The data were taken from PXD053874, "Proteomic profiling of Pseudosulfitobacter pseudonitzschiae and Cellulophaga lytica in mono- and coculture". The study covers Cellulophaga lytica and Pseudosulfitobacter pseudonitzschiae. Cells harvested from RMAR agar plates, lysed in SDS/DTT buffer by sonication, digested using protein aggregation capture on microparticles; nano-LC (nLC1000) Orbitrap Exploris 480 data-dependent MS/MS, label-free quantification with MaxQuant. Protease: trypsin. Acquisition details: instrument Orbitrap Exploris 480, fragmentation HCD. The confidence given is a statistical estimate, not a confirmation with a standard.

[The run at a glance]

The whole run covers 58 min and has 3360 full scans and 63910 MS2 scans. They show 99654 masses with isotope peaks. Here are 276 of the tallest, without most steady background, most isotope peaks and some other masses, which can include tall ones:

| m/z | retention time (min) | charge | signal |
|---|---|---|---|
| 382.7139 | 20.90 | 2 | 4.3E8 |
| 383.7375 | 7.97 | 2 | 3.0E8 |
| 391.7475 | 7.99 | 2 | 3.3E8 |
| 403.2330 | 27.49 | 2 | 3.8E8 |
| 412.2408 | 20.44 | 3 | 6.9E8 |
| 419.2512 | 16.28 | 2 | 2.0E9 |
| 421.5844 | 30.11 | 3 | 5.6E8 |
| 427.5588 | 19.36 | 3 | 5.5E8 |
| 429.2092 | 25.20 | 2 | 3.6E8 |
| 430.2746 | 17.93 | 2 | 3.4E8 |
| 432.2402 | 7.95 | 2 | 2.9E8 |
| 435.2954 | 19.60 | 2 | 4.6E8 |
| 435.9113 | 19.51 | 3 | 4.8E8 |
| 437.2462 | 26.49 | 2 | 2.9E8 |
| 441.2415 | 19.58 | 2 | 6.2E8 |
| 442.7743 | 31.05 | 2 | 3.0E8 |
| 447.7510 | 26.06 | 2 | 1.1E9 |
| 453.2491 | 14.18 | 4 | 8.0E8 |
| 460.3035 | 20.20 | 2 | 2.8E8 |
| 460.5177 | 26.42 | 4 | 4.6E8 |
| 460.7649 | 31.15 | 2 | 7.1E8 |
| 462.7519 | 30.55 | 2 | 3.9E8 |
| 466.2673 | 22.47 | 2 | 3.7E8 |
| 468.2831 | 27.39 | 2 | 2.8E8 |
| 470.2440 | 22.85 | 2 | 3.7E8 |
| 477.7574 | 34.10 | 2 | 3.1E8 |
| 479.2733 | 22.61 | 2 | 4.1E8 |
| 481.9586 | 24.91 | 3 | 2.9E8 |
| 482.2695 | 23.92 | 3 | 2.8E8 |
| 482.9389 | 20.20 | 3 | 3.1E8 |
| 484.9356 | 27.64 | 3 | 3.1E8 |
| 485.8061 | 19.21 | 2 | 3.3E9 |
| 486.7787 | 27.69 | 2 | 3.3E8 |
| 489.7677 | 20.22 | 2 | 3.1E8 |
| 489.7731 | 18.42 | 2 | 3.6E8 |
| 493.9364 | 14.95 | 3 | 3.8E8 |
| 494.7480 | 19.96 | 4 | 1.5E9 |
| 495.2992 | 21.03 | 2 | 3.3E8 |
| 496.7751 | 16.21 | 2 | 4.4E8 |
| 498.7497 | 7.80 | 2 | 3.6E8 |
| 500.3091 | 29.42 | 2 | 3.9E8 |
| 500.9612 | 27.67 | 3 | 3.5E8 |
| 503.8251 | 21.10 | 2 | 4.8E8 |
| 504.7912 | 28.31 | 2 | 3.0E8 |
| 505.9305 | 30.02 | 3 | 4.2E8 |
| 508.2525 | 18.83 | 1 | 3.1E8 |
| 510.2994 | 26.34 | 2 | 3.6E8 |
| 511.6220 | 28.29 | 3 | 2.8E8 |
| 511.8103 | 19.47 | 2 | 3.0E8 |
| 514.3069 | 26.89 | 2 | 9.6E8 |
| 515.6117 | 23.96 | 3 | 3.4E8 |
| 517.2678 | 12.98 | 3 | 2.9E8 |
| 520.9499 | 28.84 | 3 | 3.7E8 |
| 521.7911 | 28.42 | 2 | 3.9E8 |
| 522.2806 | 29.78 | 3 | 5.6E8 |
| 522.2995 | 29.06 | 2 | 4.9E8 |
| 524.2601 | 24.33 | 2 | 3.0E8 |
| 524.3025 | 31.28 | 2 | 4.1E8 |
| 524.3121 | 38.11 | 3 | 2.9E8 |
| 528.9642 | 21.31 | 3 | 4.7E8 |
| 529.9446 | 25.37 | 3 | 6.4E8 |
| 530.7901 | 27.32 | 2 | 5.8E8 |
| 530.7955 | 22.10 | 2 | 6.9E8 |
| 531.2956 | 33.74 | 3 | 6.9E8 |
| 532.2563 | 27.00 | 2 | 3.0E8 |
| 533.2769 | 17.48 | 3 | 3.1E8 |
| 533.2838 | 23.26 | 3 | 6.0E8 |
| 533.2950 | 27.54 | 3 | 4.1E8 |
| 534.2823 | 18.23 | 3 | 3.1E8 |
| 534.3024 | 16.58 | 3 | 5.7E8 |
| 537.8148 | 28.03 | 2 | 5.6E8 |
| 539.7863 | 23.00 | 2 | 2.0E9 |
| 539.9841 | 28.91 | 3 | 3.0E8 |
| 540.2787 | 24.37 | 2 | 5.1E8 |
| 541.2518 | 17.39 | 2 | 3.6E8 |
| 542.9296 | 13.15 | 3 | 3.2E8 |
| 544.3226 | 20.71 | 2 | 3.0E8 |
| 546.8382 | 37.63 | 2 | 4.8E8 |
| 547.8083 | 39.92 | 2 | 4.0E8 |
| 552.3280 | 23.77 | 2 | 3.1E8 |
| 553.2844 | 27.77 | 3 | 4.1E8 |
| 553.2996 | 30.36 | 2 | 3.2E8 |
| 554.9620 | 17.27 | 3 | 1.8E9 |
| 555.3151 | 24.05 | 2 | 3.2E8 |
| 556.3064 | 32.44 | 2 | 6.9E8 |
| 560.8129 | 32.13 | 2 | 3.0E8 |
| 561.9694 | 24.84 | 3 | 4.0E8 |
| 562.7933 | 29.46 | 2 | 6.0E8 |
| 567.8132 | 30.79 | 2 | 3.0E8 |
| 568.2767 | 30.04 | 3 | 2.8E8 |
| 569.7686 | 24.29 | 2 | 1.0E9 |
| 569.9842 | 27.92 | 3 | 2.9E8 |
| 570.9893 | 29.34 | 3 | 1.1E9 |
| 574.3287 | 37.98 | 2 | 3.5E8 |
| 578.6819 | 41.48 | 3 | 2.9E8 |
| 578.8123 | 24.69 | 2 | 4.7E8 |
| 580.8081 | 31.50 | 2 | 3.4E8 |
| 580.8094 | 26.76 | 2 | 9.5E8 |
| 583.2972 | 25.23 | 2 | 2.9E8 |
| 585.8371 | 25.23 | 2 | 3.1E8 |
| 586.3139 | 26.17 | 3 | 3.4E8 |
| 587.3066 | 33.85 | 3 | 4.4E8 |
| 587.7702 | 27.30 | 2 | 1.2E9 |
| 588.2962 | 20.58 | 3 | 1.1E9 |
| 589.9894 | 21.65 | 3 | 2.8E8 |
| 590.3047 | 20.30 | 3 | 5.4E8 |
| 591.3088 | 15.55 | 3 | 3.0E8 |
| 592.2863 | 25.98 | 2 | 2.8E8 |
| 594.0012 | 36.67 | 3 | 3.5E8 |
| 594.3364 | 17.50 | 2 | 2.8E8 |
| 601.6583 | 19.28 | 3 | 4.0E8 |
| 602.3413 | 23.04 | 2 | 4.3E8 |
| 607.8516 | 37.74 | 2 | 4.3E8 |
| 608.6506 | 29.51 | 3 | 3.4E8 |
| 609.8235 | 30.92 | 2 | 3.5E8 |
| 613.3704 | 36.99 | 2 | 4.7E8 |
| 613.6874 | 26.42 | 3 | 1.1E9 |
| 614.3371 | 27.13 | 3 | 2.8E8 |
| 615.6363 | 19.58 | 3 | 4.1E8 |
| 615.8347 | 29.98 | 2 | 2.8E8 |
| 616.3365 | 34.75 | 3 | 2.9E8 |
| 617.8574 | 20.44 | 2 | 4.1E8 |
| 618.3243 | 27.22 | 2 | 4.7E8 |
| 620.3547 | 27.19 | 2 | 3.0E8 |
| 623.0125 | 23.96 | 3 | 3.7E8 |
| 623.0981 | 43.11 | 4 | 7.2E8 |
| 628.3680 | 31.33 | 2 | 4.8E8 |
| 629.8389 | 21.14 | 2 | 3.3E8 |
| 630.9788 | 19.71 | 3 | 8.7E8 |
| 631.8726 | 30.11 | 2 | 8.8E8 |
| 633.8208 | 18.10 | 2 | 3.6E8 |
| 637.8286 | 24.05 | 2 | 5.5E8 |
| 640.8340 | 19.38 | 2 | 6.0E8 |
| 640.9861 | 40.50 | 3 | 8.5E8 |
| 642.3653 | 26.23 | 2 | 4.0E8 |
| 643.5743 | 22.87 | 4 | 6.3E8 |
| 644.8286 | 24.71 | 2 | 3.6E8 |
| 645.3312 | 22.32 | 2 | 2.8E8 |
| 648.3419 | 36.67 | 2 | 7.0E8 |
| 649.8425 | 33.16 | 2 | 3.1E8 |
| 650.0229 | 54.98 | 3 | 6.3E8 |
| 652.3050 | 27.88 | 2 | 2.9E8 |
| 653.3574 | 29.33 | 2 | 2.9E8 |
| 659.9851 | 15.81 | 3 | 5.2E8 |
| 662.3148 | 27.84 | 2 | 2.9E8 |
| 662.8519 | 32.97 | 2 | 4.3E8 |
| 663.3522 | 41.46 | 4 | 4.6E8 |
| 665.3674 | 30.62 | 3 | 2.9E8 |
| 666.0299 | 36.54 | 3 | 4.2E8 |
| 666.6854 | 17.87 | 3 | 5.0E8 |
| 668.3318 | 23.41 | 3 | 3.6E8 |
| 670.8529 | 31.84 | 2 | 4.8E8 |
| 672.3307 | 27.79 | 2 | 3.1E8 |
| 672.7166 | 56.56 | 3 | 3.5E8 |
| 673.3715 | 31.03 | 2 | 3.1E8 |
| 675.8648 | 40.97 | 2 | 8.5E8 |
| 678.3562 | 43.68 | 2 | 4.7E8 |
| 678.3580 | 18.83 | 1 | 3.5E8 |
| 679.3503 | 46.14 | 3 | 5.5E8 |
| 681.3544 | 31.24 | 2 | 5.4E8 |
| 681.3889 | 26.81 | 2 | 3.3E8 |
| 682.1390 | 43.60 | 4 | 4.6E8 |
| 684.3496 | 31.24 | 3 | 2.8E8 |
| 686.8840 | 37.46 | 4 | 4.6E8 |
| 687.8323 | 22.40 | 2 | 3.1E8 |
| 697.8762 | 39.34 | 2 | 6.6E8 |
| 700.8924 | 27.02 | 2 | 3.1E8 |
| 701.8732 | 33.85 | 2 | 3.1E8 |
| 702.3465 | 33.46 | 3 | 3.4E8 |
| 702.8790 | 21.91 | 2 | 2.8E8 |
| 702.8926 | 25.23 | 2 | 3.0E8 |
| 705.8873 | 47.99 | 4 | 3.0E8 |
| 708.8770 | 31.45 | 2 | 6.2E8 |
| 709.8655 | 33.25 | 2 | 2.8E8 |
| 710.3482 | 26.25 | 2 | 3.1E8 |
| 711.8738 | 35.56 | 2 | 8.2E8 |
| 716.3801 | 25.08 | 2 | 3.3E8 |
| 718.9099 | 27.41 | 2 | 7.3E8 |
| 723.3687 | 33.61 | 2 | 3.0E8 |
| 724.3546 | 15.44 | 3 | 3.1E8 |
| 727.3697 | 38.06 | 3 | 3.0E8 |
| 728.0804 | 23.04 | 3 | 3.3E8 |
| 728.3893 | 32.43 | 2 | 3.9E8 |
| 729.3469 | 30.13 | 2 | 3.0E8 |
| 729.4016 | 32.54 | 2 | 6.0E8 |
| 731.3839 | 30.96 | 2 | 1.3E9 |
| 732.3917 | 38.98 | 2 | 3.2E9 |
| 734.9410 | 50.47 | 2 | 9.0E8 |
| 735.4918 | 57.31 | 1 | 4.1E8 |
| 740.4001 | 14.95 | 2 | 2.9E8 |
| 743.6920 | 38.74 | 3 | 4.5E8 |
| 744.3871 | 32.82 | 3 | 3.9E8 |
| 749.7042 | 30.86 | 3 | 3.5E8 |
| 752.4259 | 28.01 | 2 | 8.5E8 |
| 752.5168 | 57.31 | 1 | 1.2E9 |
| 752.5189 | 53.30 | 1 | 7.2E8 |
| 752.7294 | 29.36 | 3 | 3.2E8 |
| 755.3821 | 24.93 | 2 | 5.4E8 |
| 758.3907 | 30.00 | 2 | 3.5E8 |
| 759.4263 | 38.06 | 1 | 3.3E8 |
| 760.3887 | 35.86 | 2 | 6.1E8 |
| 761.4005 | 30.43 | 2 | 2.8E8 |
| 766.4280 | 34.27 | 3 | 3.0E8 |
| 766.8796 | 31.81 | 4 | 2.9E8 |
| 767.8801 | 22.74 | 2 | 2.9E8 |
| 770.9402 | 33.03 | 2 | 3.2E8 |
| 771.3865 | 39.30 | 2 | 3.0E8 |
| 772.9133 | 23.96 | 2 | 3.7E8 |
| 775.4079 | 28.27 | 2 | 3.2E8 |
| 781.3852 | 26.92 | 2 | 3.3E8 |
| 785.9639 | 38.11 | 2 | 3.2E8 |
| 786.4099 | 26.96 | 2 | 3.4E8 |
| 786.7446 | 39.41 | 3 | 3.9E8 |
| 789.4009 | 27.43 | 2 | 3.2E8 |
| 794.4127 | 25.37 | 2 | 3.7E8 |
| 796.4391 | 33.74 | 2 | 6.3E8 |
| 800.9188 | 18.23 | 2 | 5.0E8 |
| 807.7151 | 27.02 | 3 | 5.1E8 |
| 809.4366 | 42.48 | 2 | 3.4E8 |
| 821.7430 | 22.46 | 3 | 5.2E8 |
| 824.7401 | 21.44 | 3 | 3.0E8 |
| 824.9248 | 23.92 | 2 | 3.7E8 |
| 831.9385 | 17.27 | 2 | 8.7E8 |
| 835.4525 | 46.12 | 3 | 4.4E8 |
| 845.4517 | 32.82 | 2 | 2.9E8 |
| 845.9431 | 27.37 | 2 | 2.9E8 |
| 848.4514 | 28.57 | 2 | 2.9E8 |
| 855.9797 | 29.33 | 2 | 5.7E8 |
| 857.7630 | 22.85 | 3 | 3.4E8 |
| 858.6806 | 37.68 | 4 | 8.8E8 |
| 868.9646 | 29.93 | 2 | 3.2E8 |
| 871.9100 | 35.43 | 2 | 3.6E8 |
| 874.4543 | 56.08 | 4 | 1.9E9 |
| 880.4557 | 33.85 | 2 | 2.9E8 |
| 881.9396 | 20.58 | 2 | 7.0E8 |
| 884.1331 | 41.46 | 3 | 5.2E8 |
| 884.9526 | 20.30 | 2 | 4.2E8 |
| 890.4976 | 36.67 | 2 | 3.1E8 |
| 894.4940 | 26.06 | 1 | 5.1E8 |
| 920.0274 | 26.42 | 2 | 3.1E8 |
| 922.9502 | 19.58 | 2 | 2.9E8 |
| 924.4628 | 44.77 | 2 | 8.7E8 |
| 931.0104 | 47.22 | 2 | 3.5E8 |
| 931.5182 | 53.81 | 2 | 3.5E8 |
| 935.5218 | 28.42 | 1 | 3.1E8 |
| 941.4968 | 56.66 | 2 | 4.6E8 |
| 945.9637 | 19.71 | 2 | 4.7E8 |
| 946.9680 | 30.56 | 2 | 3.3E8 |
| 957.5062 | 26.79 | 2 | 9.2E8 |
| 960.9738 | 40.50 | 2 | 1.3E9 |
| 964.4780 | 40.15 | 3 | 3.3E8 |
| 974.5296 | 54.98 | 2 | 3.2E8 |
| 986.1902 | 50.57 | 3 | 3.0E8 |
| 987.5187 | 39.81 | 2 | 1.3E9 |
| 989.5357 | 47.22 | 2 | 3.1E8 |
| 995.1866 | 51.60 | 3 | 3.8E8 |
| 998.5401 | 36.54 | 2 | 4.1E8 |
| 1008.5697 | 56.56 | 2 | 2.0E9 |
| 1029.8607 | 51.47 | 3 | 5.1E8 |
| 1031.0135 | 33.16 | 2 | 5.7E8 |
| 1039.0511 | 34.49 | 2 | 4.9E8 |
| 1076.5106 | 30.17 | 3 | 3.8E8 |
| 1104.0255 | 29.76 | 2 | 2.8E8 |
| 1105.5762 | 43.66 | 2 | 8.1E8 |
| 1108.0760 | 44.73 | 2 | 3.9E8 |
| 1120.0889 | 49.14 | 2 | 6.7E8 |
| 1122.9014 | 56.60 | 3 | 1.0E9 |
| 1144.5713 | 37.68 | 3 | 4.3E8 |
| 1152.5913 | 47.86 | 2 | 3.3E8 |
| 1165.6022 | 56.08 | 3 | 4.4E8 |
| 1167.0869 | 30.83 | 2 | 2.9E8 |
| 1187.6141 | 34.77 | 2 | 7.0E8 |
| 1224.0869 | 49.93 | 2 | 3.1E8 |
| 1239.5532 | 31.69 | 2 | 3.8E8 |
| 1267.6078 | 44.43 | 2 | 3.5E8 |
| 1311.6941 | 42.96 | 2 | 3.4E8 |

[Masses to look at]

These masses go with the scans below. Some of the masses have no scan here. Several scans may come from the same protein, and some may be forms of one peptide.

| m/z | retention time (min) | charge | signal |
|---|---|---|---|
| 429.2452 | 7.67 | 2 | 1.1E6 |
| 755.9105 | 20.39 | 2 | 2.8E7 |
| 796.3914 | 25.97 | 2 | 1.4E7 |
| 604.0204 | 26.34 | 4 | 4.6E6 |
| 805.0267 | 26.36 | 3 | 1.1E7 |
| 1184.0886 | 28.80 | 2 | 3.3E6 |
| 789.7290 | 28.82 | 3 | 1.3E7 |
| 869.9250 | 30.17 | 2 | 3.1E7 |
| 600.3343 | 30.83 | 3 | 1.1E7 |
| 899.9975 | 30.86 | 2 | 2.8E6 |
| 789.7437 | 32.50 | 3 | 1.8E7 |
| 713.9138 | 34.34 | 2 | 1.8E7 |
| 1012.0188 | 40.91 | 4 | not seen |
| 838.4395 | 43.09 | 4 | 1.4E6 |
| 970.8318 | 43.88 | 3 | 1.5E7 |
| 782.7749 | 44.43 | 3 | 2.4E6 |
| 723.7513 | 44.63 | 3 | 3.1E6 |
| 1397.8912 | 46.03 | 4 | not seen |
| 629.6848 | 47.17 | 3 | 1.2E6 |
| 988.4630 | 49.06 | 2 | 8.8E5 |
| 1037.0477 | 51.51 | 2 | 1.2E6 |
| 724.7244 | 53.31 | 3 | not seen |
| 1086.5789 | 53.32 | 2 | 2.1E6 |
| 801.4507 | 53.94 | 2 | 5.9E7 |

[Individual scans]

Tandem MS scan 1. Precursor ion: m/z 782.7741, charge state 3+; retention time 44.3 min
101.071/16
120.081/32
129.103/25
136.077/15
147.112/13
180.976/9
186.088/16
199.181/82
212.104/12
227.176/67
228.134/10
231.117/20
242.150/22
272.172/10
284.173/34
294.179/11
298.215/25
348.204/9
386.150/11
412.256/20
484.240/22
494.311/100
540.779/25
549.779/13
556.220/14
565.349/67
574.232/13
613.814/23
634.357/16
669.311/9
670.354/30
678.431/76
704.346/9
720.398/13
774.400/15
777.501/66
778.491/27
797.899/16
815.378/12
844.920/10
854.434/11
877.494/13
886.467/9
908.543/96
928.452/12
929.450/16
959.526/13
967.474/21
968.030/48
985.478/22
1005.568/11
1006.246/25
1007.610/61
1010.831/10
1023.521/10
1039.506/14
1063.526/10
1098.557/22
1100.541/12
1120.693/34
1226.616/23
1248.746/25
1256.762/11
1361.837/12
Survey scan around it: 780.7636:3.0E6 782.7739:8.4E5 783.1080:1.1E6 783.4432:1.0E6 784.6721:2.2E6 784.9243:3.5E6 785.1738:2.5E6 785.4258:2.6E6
Peak annotations:
147.11 → y1 +K
284.17 → y2 +H
494.31 → y4 +PL
565.35 → y5 +A
678.43 → y6 +L
777.50 → y7 +V
908.54 → y8 +M
1007.61 → y9 +V
1120.69 → y10 +L
1248.75 → y11 +Q
1361.84 → y12 +I
968.03 → y17^2
227.18 → b2 +II
298.22 → b3 +A
412.26 → b4 +N
985.48 → b9
1098.56 → b10 +I
1226.62 → b11 +Q
129.10 → y1-18
959.53 → y17-17^2
967.47 → b9-18
199.18 → a2
186.09 → int. AN
212.10 → int. NP
231.12 → int. VM
242.15 → int. IQ
348.20 → int. PLH
386.15 → int. PNC[+71.0371]
574.23 → int. PNC[+71.0371]ST
101.07 → immonium Q
Matches: {"IIANPNC[+71.0371]STIQLVMVLAPLHK": "90%"}
From: Aspartate-semialdehyde dehydrogenase (asd, F0RG43)

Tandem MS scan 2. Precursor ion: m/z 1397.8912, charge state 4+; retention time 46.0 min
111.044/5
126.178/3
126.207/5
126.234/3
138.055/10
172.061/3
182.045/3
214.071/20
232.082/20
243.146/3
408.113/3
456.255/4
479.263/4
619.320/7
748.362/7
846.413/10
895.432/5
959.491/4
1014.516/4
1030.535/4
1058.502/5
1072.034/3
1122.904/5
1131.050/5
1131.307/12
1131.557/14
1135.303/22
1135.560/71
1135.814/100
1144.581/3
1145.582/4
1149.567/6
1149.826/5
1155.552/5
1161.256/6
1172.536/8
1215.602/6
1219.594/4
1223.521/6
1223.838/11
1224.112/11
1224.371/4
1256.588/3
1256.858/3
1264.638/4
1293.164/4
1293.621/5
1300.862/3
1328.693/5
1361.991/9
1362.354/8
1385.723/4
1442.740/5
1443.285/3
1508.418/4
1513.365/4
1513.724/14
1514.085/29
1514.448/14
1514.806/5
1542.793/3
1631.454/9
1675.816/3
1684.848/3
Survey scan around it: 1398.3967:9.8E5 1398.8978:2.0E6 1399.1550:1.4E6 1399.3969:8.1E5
Peak annotations: no ion series assigned
Matches: unidentified

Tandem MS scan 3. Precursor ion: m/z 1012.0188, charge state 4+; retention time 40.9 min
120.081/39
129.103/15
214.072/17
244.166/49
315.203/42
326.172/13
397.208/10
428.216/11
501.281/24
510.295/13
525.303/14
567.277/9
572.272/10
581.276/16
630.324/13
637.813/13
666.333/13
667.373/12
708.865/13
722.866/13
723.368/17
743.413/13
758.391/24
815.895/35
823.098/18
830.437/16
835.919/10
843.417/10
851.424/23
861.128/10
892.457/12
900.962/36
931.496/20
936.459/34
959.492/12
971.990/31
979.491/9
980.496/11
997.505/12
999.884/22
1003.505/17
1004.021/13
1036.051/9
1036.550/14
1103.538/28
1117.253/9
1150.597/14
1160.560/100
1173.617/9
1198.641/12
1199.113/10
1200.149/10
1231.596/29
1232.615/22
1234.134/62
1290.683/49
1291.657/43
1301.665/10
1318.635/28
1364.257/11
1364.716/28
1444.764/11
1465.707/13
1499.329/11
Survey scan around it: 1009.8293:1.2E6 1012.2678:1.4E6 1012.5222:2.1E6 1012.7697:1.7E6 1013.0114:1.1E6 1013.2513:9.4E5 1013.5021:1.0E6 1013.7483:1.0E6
Peak annotations:
244.17 → y2 +PK
315.20 → y3 +A
501.28 → y4 +W
630.32 → y5 +E
743.41 → y6 +L
830.44 → y7 +S
931.50 → y8 +T
1103.54 → y10 +GD
1160.56 → y11 +G
1231.60 → y12 +A
1318.64 → y13 +S
1465.71 → y14 +F
581.28 → b10^2
637.81 → b11^2 +I
666.33 → b12^2 +G
722.87 → b13^2 +L
758.39 → b14^2 +A
815.90 → b15^2 +D
851.42 → b16^2 +A
900.96 → b17^2 +V
936.46 → b18^2 +A
971.99 → b19^2 +A
1036.05 → b20^2 +K
723.37 → b21^3 +P
1198.64 → b23^2 +DL
1234.13 → b24^2 +A
823.10 → b24^3
1290.68 → b25^2 +I
129.10 → y1-18
979.49 → y19-17^2
1199.11 → y24-18^2
572.27 → b10-18^2
326.17 → int. PDL
397.21 → int. PDLA
510.30 → int. PDLAI
120.08 → immonium F
1036.55 → b20^2 iso1
Matches: {"MTYNGKEHTVIGLADAVAAKPDLAIFSAGGDTSLEWAPK": "99%"}
From: Aspartate-semialdehyde dehydrogenase (asd, F0RG43)

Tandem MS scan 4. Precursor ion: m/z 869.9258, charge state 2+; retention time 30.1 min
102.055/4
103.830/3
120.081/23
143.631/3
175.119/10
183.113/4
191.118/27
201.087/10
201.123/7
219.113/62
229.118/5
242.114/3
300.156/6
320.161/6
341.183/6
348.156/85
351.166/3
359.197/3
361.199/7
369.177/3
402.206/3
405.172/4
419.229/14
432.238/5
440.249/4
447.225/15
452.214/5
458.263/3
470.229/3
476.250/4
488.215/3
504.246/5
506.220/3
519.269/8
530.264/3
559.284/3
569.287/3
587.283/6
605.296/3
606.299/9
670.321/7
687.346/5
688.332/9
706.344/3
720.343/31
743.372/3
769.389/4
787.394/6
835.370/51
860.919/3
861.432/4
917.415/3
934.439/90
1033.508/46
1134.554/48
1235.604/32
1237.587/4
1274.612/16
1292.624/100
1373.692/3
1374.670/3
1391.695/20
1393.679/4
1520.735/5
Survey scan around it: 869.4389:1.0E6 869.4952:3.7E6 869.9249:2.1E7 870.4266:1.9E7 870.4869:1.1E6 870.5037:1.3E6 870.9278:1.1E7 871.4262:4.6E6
Peak annotations:
175.12 → y1 +R
361.20 → y2 +W
432.24 → y3 +A
519.27 → y4 +S
606.30 → y5 +S
720.34 → y6 +N
835.37 → y7 +D
934.44 → y8 +V
1033.51 → y9 +V
1134.55 → y10 +T
1235.60 → y11 +T
1292.62 → y12 +G
1391.70 → y13 +V
1520.74 → y14 +E
219.11 → b2 +FA
348.16 → b3 +E
447.23 → b4 +V
504.25 → b5 +G
605.30 → b6 +T
706.34 → b7 +T
917.42 → y8-17
1274.61 → y12-18
1373.69 → y13-18
1374.67 → y13-17
687.35 → y13-18^2
587.28 → b6-18
688.33 → b7-18
787.39 → b8-18
191.12 → a2
320.16 → a3
419.23 → a4
476.25 → a5
860.92 → precursor-18^2
183.11 → int. TV-18
201.09 → int. AE
201.12 → int. TV
229.12 → int. EV
300.16 → int. AEV
102.06 → immonium E
120.08 → immonium F
Matches: {"FAEVGTTVVDNSSAWR": "99%"}
From: Aspartate-semialdehyde dehydrogenase (asd, F0RG43)

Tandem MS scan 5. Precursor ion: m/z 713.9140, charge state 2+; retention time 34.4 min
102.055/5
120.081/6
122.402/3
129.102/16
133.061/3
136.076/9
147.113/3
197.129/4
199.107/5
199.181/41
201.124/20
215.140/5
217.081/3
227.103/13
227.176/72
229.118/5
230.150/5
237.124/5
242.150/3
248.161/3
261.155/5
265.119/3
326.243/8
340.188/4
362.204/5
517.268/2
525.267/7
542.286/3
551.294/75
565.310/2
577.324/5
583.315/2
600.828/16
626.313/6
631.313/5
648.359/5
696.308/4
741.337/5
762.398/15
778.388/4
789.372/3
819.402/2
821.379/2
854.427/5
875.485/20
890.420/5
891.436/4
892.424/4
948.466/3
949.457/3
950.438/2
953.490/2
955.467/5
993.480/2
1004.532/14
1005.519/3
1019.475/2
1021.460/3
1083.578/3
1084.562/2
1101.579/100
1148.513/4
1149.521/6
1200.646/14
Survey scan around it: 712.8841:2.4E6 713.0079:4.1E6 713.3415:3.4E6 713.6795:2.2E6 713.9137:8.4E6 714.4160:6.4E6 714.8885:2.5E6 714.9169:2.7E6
Peak annotations:
147.11 → y1 +K
248.16 → y2 +T
577.32 → y5 +SEL
648.36 → y6 +A
762.40 → y7 +N
875.49 → y8 +I
1004.53 → y9 +E
1101.58 → y10 +P
551.29 → y10^2
1200.65 → y11 +V
600.83 → y11^2
227.18 → b2 +LI
326.24 → b3 +V
129.10 → y1-18
230.15 → y2-18
1083.58 → y10-18
1084.56 → y10-17
542.29 → y10-18^2
199.18 → a2
197.13 → int. VP
199.11 → int. PE-28
215.14 → int. LT
217.08 → int. SE
227.10 → int. PE
340.19 → int. PEI
525.27 → int. PEINA
102.06 → immonium E
Matches: {"LIVPEINASELTK": "99%"}
From: Aspartate-semialdehyde dehydrogenase (asd, F0RG43)

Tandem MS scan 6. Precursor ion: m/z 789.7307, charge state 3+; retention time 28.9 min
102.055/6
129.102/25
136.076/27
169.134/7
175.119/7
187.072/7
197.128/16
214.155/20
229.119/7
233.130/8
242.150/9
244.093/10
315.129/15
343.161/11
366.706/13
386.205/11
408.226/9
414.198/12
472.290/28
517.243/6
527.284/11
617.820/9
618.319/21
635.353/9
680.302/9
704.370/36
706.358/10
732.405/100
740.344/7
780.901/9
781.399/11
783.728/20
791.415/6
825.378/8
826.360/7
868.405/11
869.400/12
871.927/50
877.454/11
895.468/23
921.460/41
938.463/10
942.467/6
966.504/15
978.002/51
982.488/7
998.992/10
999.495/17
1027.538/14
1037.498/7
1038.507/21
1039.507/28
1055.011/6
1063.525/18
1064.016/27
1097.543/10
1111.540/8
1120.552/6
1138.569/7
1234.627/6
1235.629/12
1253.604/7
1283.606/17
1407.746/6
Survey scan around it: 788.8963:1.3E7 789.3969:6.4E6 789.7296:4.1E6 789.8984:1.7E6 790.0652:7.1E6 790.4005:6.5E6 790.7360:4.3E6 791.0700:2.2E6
Peak annotations:
175.12 → y1 +R
472.29 → y4 +PIS
635.35 → y5 +Y
732.41 → y6 +P
366.71 → y6^2
895.47 → y7 +Y
966.50 → y8 +A
1097.54 → y9 +M
1283.61 → y11 +GE
706.36 → y12^2 +K
791.42 → y14^2 +GI
877.45 → y16^2 +TA
998.99 → y18^2 +NE
1063.53 → y19^2 +E
242.15 → b2 +QL
618.32 → y5-17
1055.01 → y19-17^2
1111.54 → y20-17^2
825.38 → b8-18
826.36 → b8-17
938.46 → b9-18
1253.60 → b12-17
214.16 → a2
783.73 → precursor-18^3
187.07 → int. GE
244.09 → int. EN
102.06 → immonium E
136.08 → immonium Y
999.50 → y18^2 iso1
Matches: {"QLENETAGIKGEMAYPYPISR": "99%"}
From: Aspartate-semialdehyde dehydrogenase (asd, F0RG43)

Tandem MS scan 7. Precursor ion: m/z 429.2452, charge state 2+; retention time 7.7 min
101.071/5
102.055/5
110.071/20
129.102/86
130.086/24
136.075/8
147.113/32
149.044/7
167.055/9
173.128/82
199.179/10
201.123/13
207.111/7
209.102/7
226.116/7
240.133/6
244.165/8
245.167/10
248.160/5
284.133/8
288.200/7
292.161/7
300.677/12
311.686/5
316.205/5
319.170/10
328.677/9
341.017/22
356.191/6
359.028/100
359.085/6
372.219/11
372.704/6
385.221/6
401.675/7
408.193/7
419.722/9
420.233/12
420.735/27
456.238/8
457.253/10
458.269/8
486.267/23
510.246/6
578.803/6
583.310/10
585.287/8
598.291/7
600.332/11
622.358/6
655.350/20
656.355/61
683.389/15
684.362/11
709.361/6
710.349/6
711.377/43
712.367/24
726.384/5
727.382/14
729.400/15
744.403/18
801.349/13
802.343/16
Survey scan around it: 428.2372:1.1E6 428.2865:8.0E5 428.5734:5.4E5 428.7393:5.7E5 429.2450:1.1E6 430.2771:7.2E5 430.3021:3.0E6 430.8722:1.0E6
Peak annotations:
147.11 → y1 +K
372.22 → y3 +PQ
744.40 → y6 +SRE
372.70 → y6^2
201.12 → b2 +LS
486.27 → b4 +RE
583.31 → b5 +P
292.16 → b5^2
711.38 → b6 +Q
356.19 → b6^2
129.10 → y1-18
130.09 → y1-17
726.38 → y6-18
727.38 → y6-17
173.13 → a2
458.27 → a4
420.23 → precursor-18^2
420.74 → precursor-17^2
101.07 → immonium Q
102.06 → immonium E
Matches: {"LSREPQK": "90%"}
From: Aspartate-semialdehyde dehydrogenase (asd, F0RG43)

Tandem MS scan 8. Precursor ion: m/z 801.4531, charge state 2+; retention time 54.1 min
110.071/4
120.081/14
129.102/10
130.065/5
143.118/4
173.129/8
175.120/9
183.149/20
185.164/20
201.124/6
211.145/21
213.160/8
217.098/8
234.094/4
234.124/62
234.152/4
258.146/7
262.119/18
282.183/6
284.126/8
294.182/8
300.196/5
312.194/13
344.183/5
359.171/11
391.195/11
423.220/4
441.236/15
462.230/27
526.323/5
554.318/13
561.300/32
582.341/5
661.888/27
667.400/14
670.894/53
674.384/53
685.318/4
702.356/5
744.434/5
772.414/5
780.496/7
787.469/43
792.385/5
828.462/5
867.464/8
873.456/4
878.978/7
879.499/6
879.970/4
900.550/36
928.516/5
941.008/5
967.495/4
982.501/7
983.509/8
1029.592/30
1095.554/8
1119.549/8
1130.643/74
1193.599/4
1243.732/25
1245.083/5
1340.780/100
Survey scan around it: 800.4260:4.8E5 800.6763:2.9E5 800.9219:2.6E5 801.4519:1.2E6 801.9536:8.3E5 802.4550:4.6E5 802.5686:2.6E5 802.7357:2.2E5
Peak annotations:
175.12 → y1 +R
391.20 → y3 +SE
462.23 → y4 +A
561.30 → y5 +V
674.38 → y6 +L
787.47 → y7 +L
900.55 → y8 +L
1029.59 → y9 +E
1130.64 → y10 +T
1243.73 → y11 +L
1340.78 → y12 +P
670.89 → y12^2
744.43 → y13^2 +F
262.12 → b2 +NF
359.17 → b3 +P
928.52 → b8
661.89 → y12-18^2
685.32 → b6-17
234.12 → a2
183.15 → int. PL-28
185.16 → int. LV-28
211.15 → int. PL
213.16 → int. LV
258.15 → int. VAS
294.18 → int. PLT-18
312.19 → int. PLT
344.18 → int. LTE
441.24 → int. PLTE
554.32 → int. PLTEL
667.40 → int. PLTELL
120.08 → immonium F
Matches: {"NFPLTELLLVASER": "99%"}
From: Aspartate-semialdehyde dehydrogenase (asd, F0RG43)

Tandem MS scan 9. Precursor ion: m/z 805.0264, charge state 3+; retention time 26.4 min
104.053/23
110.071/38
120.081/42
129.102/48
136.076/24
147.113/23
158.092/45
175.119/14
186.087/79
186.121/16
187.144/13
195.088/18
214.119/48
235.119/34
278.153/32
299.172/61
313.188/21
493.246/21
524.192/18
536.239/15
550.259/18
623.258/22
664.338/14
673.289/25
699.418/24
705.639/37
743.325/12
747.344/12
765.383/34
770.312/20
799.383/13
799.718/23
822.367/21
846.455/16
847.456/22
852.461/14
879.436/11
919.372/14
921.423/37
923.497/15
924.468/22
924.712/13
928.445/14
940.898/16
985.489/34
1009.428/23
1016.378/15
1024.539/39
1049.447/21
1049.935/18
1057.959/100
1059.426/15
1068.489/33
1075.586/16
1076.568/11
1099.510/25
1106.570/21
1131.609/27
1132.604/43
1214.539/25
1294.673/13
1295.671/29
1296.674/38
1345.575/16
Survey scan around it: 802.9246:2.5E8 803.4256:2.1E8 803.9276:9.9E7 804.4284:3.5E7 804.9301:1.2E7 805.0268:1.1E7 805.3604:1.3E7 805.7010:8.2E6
Peak annotations:
147.11 → y1 +K
278.15 → y2 +M
536.24 → y4 +EE
664.34 → y5 +K
765.38 → y6 +T
928.45 → y7 +Y
1099.51 → y9 +NG
550.26 → y9^2
1214.54 → y10 +D
1345.58 → y11 +M
673.29 → y11^2
940.90 → y15^2
1009.43 → y16^2 +H
1057.96 → y17^2 +P
705.64 → y17^3
186.09 → b2 +NA
299.17 → b3 +L
921.42 → b8
1068.49 → b9 +F
129.10 → y1-18
1049.45 → y17-17^2
158.09 → a2
235.12 → int. PH
524.19 → int. PHC[+71.0371]D
623.26 → int. PHC[+71.0371]DV
104.05 → immonium M
110.07 → immonium H
120.08 → immonium F
136.08 → immonium Y
Matches: {"NALPHC[+71.0371]DVFMDNGYTKEEMK": "90%"}
From: Aspartate-semialdehyde dehydrogenase (asd, F0RG43)

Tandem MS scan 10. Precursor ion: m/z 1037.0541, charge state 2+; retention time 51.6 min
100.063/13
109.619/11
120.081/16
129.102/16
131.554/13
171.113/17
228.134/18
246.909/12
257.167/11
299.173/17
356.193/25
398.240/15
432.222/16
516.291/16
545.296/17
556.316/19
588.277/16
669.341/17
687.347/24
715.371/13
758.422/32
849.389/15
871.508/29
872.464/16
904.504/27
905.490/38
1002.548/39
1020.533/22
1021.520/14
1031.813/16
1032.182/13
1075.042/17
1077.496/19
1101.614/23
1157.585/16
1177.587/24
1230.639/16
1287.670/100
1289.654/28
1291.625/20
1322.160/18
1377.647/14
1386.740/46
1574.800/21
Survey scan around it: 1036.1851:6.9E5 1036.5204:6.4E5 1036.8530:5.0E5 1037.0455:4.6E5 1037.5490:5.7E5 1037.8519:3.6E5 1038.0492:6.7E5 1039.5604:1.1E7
Peak annotations:
432.22 → y3 +QER
545.30 → y4 +L
758.42 → y6 +NV
871.51 → y7 +L
1002.55 → y8 +M
1101.61 → y9 +V
1230.64 → y10 +E
1287.67 → y11 +G
1386.74 → y12 +V
1574.80 → y14 +GM
171.11 → b2 +AV
398.24 → b5 +VGA
556.32 → b7 +TG
687.35 → b8 +M
669.34 → b8-18
228.13 → int. LN
Matches: {"AVVGATGMVGEVMLNVLQER": "90%"}
From: Aspartate-semialdehyde dehydrogenase (asd, F0RG43)

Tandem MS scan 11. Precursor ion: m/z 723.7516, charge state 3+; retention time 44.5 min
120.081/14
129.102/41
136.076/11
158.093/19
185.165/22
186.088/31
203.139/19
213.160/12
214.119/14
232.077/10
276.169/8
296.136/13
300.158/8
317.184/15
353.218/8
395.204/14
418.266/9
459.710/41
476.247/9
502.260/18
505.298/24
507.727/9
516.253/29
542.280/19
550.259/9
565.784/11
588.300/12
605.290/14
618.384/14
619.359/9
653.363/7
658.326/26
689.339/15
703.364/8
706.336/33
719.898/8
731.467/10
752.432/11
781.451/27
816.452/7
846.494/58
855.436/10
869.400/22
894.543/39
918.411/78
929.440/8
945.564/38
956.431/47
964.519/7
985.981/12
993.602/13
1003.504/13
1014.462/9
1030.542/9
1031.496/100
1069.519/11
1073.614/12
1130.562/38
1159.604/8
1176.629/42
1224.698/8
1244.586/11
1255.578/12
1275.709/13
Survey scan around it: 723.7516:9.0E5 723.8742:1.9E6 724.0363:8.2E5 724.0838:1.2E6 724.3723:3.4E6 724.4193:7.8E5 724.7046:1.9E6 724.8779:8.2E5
Peak annotations: no ion series assigned
Matches: no peptide assigned

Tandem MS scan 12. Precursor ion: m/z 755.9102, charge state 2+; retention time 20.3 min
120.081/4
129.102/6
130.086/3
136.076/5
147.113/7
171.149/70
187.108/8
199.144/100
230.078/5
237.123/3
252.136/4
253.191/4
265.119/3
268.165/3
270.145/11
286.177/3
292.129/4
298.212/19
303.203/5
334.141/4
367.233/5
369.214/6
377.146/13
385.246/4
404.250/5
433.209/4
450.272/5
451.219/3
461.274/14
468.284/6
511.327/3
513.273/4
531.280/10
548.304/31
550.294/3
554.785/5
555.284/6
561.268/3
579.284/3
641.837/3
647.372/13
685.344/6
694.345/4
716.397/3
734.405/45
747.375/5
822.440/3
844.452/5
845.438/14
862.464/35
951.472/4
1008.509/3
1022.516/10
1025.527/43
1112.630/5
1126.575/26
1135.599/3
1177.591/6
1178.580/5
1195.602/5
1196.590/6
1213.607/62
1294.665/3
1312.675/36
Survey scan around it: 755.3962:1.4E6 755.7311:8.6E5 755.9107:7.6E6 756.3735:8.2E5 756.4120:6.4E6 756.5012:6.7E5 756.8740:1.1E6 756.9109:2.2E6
Peak annotations:
147.11 → y1 +K
303.20 → y3 +GV
404.25 → y4 +T
461.27 → y5 +G
548.30 → y6 +S
647.37 → y7 +V
734.41 → y8 +S
862.46 → y9 +Q
1025.53 → y10 +Y
513.27 → y10^2
1126.58 → y11 +T
1213.61 → y12 +S
1312.68 → y13 +V
199.14 → b2 +VV
298.21 → b3 +V
385.25 → b4 +S
129.10 → y1-18
130.09 → y1-17
286.18 → y3-17
531.28 → y6-17
716.40 → y8-18
844.45 → y9-18
845.44 → y9-17
1008.51 → y10-17
554.79 → y11-18^2
1195.60 → y12-18
1196.59 → y12-17
1294.67 → y13-18
367.23 → b4-18
468.28 → b5-18
171.15 → a2
187.11 → int. VS
237.12 → int. TY-28
265.12 → int. TY
292.13 → int. YQ
451.22 → int. VSTY
136.08 → immonium Y
555.28 → y11-18^2 iso1
Matches: {"VVVSTYQSVSGTGVK": "99%"}
From: Aspartate-semialdehyde dehydrogenase (asd, F0RG43)

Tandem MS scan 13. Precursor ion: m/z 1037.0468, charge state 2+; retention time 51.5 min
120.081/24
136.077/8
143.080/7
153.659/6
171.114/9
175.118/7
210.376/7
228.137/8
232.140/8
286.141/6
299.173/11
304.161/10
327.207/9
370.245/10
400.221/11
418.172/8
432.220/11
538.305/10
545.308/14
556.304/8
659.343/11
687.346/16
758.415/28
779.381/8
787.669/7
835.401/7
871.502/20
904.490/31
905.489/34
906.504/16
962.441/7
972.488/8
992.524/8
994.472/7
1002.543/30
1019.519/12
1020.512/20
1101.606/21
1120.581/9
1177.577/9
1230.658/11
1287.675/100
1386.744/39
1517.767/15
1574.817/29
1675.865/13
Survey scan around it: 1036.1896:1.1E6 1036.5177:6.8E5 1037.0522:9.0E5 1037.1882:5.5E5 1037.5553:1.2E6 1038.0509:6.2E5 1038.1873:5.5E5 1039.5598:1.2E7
Same precursor as scan 10 and at about the same time. Recurring here: that scan's y6, y7, y8, y9, y10, y11, y12 and y14.
Peak annotations:
175.12 → y1 +R
304.16 → y2 +E
432.22 → y3 +Q
545.31 → y4 +L
758.42 → y6 +NV
871.50 → y7 +L
1002.54 → y8 +M
1101.61 → y9 +V
1230.66 → y10 +E
1287.68 → y11 +G
1386.74 → y12 +V
1517.77 → y13 +M
1574.82 → y14 +G
1675.87 → y15 +T
171.11 → b2 +AV
327.21 → b4 +VG
556.30 → b7 +ATG
687.35 → b8 +M
972.49 → b11 +VGE
779.38 → y14-17^2
992.52 → y19-18^2
538.31 → b7-18
228.14 → int. LN
286.14 → int. VGE
Matches: {"AVVGATGMVGEVMLNVLQER": "99%"}
From: Aspartate-semialdehyde dehydrogenase (asd, F0RG43)

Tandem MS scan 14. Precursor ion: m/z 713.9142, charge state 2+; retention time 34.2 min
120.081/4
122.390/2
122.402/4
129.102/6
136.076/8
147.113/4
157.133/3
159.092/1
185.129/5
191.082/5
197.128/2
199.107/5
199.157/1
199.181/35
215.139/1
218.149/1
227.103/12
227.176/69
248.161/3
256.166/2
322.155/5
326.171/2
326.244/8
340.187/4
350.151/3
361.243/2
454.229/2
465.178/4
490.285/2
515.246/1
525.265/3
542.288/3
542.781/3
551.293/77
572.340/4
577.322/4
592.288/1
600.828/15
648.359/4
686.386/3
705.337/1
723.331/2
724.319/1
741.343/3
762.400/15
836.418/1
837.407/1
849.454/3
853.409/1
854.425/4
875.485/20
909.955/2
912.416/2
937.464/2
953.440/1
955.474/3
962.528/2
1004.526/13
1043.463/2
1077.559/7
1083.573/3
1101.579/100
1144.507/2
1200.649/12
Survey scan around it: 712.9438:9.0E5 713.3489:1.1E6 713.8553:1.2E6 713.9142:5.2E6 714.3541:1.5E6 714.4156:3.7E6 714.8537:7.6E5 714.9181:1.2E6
Same precursor as scan 5 and at about the same time. Recurring here: that scan's y6, y7, y8, y9, y10, y10^2, y11 and y11^2.
Peak annotations:
147.11 → y1 +K
248.16 → y2 +T
361.24 → y3 +L
490.29 → y4 +E
577.32 → y5 +S
648.36 → y6 +A
762.40 → y7 +N
875.49 → y8 +I
1004.53 → y9 +E
1101.58 → y10 +P
551.29 → y10^2
1200.65 → y11 +V
600.83 → y11^2
227.18 → b2 +LI
326.24 → b3 +V
129.10 → y1-18
1083.57 → y10-18
542.29 → y10-18^2
542.78 → y10-17^2
199.18 → a2
197.13 → int. VP
199.11 → int. PE-28
215.14 → int. LT
227.10 → int. PE
326.17 → int. VPE
340.19 → int. PEI
454.23 → int. PEIN
525.27 → int. PEINA
Matches: {"LIVPEINASELTK": "99%"}
From: Aspartate-semialdehyde dehydrogenase (asd, F0RG43)

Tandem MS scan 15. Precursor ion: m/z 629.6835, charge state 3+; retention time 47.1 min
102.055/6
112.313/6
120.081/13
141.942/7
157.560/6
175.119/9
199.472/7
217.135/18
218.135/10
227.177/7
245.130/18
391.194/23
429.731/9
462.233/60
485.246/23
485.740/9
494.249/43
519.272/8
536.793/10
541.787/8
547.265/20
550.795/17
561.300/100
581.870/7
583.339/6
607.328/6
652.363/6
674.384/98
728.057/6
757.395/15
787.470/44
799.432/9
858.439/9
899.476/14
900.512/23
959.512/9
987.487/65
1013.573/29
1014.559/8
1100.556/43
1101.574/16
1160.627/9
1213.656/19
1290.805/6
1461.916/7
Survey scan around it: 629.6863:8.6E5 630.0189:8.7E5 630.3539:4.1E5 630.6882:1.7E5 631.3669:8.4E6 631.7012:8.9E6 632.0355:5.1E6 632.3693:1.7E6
Compared with scan 8, the neutral mass is about 285.14 Da heavier. Shared peaks include scan 8's y1, y3, y4, y5, y6 and y7. Moved by the same mass: that scan's b2 to 547.27 (b4 here), b8 to 1213.66 (b10 here).
Peak annotations:
175.12 → y1 +R
391.19 → y3 +SE
462.23 → y4 +A
561.30 → y5 +V
674.38 → y6 +L
787.47 → y7 +L
547.27 → b4
757.40 → b6 +PL
858.44 → b7 +T
429.73 → b7^2
987.49 → b8 +E
494.25 → b8^2
1100.56 → b9 +L
550.80 → b9^2
1213.66 → b10 +L
607.33 → b10^2
485.25 → b8-18^2
485.74 → b8-17^2
541.79 → b9-18^2
102.06 → a1
519.27 → a4
217.14 → int. FP-28
227.18 → int. LL
245.13 → int. FP
120.08 → immonium F
Matches: {"ERNFPLTELLLVASER": "99%"}
From: Aspartate-semialdehyde dehydrogenase (asd, F0RG43)

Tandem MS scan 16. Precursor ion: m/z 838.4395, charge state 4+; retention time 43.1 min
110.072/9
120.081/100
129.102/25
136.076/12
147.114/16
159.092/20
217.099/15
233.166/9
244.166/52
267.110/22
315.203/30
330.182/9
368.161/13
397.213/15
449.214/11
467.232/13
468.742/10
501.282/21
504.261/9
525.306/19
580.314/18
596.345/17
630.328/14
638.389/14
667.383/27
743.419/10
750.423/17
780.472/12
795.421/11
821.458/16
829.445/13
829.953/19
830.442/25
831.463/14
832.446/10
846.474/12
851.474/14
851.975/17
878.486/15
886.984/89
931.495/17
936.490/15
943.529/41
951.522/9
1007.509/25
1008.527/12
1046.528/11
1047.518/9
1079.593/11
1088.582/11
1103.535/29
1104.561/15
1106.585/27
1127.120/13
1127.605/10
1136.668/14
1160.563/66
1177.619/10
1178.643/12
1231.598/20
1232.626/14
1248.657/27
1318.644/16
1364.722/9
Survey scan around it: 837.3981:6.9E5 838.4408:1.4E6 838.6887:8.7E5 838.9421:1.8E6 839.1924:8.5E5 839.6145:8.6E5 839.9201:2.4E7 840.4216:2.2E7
Relative to scan 3, this peptide measures about 694.32 Da lighter. The peaks in common include scan 3's y5, y6, y7, y8, y10, y11, y12 and y13. Shifted by that mass, divided by the ion's charge: that scan's b15^2 to 468.74 (b9^2 here), b16^2 to 504.26 (b10^2 here), b23^2 to 851.47 (b17^2 here), b24^2 to 886.98 (b18^2 here), b25^2 to 943.53 (b19^2 here).
Peak annotations:
147.11 → y1 +K
244.17 → y2 +P
315.20 → y3 +A
501.28 → y4 +W
630.33 → y5 +E
743.42 → y6 +L
830.44 → y7 +S
931.50 → y8 +T
1046.53 → y9 +D
1103.54 → y10 +G
1160.56 → y11 +G
1231.60 → y12 +A
1318.64 → y13 +S
267.11 → b2 +EH
368.16 → b3 +T
467.23 → b4 +V
580.31 → b5 +I
750.42 → b7 +GL
821.46 → b8 +A
936.49 → b9 +D
468.74 → b9^2
1007.51 → b10 +A
504.26 → b10^2
1106.59 → b11 +V
1177.62 → b12 +A
1248.66 → b13 +A
851.47 → b17^2
886.98 → b18^2 +A
943.53 → b19^2 +I
129.10 → y1-18
449.21 → b4-18
1088.58 → b11-18
1008.53 → b20-17^2
397.21 → int. PDLA
110.07 → immonium H
120.08 → immonium F
159.09 → immonium W
851.98 → b17^2 iso1
Matches: {"EHTVIGLADAVAAKPDLAIFSAGGDTSLEWAPK": "98%"}
From: Aspartate-semialdehyde dehydrogenase (asd, F0RG43)

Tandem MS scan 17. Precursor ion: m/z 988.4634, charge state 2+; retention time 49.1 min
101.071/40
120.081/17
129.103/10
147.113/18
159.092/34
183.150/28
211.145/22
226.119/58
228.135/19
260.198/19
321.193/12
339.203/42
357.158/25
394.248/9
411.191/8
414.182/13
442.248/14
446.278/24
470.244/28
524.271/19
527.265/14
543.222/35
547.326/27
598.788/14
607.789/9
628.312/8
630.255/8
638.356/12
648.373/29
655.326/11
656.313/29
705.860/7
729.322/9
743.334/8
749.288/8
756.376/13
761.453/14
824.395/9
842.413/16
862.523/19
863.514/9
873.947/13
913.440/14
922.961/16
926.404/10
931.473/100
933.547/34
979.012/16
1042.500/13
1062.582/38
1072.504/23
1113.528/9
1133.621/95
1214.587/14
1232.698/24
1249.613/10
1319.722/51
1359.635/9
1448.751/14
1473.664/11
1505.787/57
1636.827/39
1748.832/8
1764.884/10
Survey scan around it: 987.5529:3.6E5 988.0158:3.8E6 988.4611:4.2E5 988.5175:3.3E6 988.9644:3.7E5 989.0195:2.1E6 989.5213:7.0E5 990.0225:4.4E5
Peak annotations: no ion series assigned
Matches: unknown
Some peaks fit a peptide that may have been co-isolated: LPQMGESVAEATLTTWLK [z=2] - y1 147.11, b2 211.15, y2 260.20, b3 339.20, y3 446.28, b4 470.24, b5 527.27, y4 547.33, y5 648.37, y6 761.45, b8 842.41, b9 913.44, y9 1062.58, b11 1113.53, y10 1133.62, y12 1319.72, y14 1505.79, y15 1636.83, y16 1764.88

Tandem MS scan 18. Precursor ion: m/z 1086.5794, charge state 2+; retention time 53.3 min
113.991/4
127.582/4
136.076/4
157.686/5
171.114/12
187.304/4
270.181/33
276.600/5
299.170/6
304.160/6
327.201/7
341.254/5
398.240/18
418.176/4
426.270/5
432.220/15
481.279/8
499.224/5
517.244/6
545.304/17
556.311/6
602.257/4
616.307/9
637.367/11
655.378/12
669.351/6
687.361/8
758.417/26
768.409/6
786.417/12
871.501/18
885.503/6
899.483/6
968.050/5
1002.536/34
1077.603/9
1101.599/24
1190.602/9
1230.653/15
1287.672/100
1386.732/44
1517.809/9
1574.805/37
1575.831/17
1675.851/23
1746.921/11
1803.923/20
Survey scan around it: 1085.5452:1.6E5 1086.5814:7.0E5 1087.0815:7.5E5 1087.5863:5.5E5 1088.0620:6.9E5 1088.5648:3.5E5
Relative to scan 10, this peptide measures about 99.05 Da heavier. Recurring here: that scan's y6, y7, y8, y9, y10, y11, y12 and y14. Moved by the same mass: scan 10's b7 to 655.38 (b8 here).
Peak annotations:
304.16 → y2 +ER
432.22 → y3 +Q
545.30 → y4 +L
758.42 → y6 +NV
871.50 → y7 +L
1002.54 → y8 +M
1101.60 → y9 +V
1230.65 → y10 +E
1287.67 → y11 +G
1386.73 → y12 +V
1574.81 → y14 +GM
1675.85 → y15 +T
1803.92 → y17 +GA
171.11 → b2 +VA
270.18 → b3 +V
426.27 → b5 +VG
655.38 → b8 +ATG
786.42 → b9 +M
637.37 → b8-18
768.41 → b9-18
327.20 → int. LNV
Matches: {"VAVVGATGMVGEVMLNVLQER": "99%"}
From: Aspartate-semialdehyde dehydrogenase (asd, F0RG43)

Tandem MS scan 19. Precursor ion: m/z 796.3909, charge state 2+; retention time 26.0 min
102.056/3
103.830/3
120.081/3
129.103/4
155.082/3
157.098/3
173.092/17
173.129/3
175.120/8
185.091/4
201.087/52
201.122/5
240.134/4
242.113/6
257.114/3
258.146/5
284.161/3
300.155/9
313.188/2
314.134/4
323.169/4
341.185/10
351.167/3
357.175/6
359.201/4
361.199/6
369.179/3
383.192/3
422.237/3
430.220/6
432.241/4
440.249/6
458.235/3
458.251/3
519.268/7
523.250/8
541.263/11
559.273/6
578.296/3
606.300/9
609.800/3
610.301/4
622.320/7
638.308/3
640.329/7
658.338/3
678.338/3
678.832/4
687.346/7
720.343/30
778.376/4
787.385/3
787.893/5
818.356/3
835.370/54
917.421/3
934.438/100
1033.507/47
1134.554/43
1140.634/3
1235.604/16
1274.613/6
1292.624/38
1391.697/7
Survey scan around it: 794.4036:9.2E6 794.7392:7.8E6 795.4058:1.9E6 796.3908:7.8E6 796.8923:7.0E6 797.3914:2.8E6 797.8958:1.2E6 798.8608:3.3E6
Compared with scan 4, the neutral mass is about 147.07 Da lighter. Recurring here: that scan's y6, y7, y8, y9, y10, y11, y12 and y13. Moved by the same mass: scan 4's b3 to 201.09 (b2 here), b4 to 300.16 (b3 here), b5 to 357.18 (b4 here), b7 to 559.27 (b6 here).
Peak annotations:
175.12 → y1 +R
361.20 → y2 +W
519.27 → y4 +SA
606.30 → y5 +S
720.34 → y6 +N
835.37 → y7 +D
934.44 → y8 +V
1033.51 → y9 +V
1134.55 → y10 +T
1235.60 → y11 +T
1292.62 → y12 +G
1391.70 → y13 +V
201.09 → b2 +AE
300.16 → b3 +V
357.18 → b4 +G
559.27 → b6 +TT
658.34 → b7 +V
1274.61 → y12-18
638.31 → y12-17^2
687.35 → y13-18^2
541.26 → b6-18
640.33 → b7-18
173.09 → a2
787.39 → precursor-18^2
129.10 → int. VG-28
157.10 → int. VG
173.13 → int. TV-28
201.12 → int. TV
240.13 → int. VGT-18
258.15 → int. VGT
102.06 → immonium E
787.89 → precursor-18^2 iso1
Matches: {"AEVGTTVVDNSSAWR": "99%"}
From: Aspartate-semialdehyde dehydrogenase (asd, F0RG43)

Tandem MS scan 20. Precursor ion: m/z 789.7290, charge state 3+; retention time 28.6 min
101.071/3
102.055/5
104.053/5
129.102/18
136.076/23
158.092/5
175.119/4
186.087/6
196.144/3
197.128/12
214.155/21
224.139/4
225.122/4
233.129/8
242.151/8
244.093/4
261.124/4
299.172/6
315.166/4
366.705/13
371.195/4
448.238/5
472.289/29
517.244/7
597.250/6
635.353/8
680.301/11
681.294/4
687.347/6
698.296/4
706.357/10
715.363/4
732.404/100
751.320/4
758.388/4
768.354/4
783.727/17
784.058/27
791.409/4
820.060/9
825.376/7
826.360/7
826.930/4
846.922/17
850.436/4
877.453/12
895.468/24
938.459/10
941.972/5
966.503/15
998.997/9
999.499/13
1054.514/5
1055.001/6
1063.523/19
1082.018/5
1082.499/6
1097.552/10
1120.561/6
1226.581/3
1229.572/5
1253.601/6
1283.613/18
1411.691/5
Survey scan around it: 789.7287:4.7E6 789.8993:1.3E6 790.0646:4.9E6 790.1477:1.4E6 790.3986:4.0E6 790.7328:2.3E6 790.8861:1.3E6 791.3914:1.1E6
The same precursor as scan 6 and at about the same time. The peaks in common include scan 6's y8, y9, y11, y12^2, y14^2, y16^2, y18^2 and y19^2.
Peak annotations:
175.12 → y1 +R
472.29 → y4 +PIS
635.35 → y5 +Y
732.40 → y6 +P
366.71 → y6^2
895.47 → y7 +Y
448.24 → y7^2
966.50 → y8 +A
1097.55 → y9 +M
1226.58 → y10 +E
1283.61 → y11 +G
706.36 → y12^2 +K
791.41 → y14^2 +GI
826.93 → y15^2 +A
877.45 → y16^2 +T
941.97 → y17^2 +E
999.00 → y18^2 +N
1063.52 → y19^2 +E
242.15 → b2 +QL
371.20 → b3 +E
158.09 → y1-17
1054.51 → y19-18^2
1055.00 → y19-17^2
224.14 → b2-18
225.12 → b2-17
597.25 → b5-17
698.30 → b6-17
768.35 → b7-18
825.38 → b8-18
826.36 → b8-17
938.46 → b9-18
1253.60 → b12-17
101.07 → a1
214.16 → a2
783.73 → precursor-18^3
784.06 → precursor-17^3
233.13 → int. YP-28
244.09 → int. EN
261.12 → int. YP
315.17 → int. KGE
102.06 → immonium E
104.05 → immonium M
136.08 → immonium Y
999.50 → y18^2 iso1
Matches: {"QLENETAGIKGEMAYPYPISR": "99%"}
From: Aspartate-semialdehyde dehydrogenase (asd, F0RG43)

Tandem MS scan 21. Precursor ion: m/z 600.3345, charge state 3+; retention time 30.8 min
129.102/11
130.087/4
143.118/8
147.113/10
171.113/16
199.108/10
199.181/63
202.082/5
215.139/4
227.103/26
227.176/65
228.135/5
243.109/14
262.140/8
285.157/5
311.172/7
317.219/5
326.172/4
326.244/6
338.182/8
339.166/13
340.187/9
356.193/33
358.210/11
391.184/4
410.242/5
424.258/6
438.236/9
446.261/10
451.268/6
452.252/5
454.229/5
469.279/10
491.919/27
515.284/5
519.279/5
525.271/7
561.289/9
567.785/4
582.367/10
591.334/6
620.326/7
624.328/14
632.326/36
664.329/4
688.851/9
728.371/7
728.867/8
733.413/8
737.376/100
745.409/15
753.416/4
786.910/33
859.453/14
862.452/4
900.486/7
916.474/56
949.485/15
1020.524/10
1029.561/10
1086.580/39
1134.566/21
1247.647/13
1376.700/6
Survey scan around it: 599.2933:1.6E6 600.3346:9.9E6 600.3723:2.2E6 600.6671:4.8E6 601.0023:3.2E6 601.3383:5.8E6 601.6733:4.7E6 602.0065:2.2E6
Compared with scan 14, the neutral mass is about 372.17 Da heavier. The peaks in common include that scan's b2, b3 and y1. Moved by the same mass: scan 14's y2 to 620.33 (y5 here), y3 to 733.41 (y6 here), y4 to 862.45 (y7 here), y5 to 949.49 (y8 here), y6 to 1020.52 (y9 here).
Peak annotations:
147.11 → y1 +K
262.14 → y2 +D
391.18 → y3 +E
519.28 → y4 +K
620.33 → y5 +T
733.41 → y6 +L
862.45 → y7 +E
949.49 → y8 +S
1020.52 → y9 +A
1134.57 → y10 +N
567.79 → y10^2
1247.65 → y11 +I
624.33 → y11^2
1376.70 → y12 +E
688.85 → y12^2
737.38 → y13^2 +P
491.92 → y13^3
786.91 → y14^2 +V
227.18 → b2 +LI
326.24 → b3 +V
129.10 → y1-18
130.09 → y1-17
728.37 → y13-18^2
728.87 → y13-17^2
199.18 → a2
199.11 → int. PE-28
215.14 → int. LT
227.10 → int. PE
228.14 → int. IN
326.17 → int. VPE
340.19 → int. PEI
454.23 → int. PEIN
525.27 → int. PEINA
Matches: {"LIVPEINASELTKEDK": "99%"}
From: Aspartate-semialdehyde dehydrogenase (asd, F0RG43)

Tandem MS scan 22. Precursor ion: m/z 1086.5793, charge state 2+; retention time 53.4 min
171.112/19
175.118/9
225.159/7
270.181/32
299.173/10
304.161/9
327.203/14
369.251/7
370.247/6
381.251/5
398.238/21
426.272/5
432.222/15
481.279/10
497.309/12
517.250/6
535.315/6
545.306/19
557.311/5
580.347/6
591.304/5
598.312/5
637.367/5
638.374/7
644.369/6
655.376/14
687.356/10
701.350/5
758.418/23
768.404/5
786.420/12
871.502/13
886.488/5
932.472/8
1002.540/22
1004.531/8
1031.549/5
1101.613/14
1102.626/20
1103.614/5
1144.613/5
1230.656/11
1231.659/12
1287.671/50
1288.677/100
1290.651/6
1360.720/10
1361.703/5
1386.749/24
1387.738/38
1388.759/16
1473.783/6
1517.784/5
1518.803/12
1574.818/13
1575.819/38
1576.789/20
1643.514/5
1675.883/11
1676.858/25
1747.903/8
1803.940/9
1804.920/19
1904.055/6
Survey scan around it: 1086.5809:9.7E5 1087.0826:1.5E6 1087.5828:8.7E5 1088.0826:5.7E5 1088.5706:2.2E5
The same precursor as scan 18 and at about the same time. Recurring here: scan 18's y6, y7, y8, y9, y10, y11, y12 and y14.
Peak annotations:
175.12 → y1 +R
304.16 → y2 +E
432.22 → y3 +Q
545.31 → y4 +L
644.37 → y5 +V
758.42 → y6 +N
871.50 → y7 +L
1002.54 → y8 +M
1101.61 → y9 +V
1230.66 → y10 +E
1287.67 → y11 +G
1386.75 → y12 +V
1517.78 → y13 +M
1574.82 → y14 +G
171.11 → b2 +VA
270.18 → b3 +V
369.25 → b4 +V
426.27 → b5 +G
497.31 → b6 +A
655.38 → b8 +TG
786.42 → b9 +M
580.35 → b7-18
637.37 → b8-18
768.40 → b9-18
327.20 → int. LNV
1231.66 → y10 iso1
Matches: {"VAVVGATGMVGEVMLNVLQER": "99%"}
From: Aspartate-semialdehyde dehydrogenase (asd, F0RG43)

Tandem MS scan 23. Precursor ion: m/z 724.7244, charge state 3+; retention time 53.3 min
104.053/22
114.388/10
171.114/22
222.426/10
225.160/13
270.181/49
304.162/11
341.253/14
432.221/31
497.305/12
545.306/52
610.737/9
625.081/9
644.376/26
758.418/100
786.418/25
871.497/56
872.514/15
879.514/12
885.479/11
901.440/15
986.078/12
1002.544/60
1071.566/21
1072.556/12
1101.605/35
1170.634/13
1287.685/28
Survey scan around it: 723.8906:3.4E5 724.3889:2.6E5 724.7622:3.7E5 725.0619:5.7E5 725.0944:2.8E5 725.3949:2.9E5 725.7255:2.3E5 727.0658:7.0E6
Same neutral mass as scan 18, at another charge and at about the same time. Recurring here: scan 18's y2, y3, y4, y6, y7, y8, y9 and y11.
Peak annotations:
304.16 → y2 +ER
432.22 → y3 +Q
545.31 → y4 +L
644.38 → y5 +V
758.42 → y6 +N
871.50 → y7 +L
1002.54 → y8 +M
1101.61 → y9 +V
1287.69 → y11 +GE
171.11 → b2 +VA
270.18 → b3 +V
497.31 → b6 +VGA
786.42 → b9 +TGM
885.48 → b10 +V
1071.57 → b12 +GE
1170.63 → b13 +V
104.05 → immonium M
Matches: {"VAVVGATGMVGEVMLNVLQER": "99%"}
From: Aspartate-semialdehyde dehydrogenase (asd, F0RG43)

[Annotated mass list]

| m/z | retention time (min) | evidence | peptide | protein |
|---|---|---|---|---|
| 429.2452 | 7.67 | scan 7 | LSREPQK | asd |
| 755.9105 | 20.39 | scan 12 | VVVSTYQSVSGTGVK | asd |
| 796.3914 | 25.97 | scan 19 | AEVGTTVVDNSSAWR | asd |
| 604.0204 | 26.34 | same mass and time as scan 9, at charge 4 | NALPHC[+71.0371]DVFMDNGYTKEEMK | asd |
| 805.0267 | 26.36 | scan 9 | NALPHC[+71.0371]DVFMDNGYTKEEMK | asd |
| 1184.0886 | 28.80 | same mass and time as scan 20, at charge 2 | QLENETAGIKGEMAYPYPISR | asd |
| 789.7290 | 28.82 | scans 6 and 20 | QLENETAGIKGEMAYPYPISR | asd |
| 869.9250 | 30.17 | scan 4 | FAEVGTTVVDNSSAWR | asd |
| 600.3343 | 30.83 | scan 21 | LIVPEINASELTKEDK | asd |
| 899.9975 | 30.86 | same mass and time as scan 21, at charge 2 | LIVPEINASELTKEDK | asd |
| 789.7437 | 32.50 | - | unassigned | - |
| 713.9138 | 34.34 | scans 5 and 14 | LIVPEINASELTK | asd |
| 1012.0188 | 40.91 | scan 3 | MTYNGKEHTVIGLADAVAAKPDLAIFSAGGDTSLEWAPK | asd |
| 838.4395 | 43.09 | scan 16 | EHTVIGLADAVAAKPDLAIFSAGGDTSLEWAPK | asd |
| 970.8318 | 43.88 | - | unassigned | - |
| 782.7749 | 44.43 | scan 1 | IIANPNC[+71.0371]STIQLVMVLAPLHK | asd |
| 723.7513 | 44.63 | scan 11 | unassigned | - |
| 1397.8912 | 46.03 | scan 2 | unassigned | - |
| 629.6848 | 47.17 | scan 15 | ERNFPLTELLLVASER | asd |
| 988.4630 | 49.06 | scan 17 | unassigned | - |
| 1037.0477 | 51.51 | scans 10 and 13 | AVVGATGMVGEVMLNVLQER | asd |
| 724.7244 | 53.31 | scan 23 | VAVVGATGMVGEVMLNVLQER | asd |
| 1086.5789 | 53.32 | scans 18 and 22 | VAVVGATGMVGEVMLNVLQER | asd |
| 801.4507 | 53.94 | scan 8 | NFPLTELLLVASER | asd |

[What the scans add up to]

- Scans 1, 3, 4, 5, 6, 7, 8, 9, 10, 12, 13, 14, 15, 16, 18, 19, 20, 21, 22 and 23: 15 peptides of Aspartate-semialdehyde dehydrogenase (asd, F0RG43). These scans cover residues 3-37, 43-97, 104-140, 147-161 and 165-212 of its 329 residues.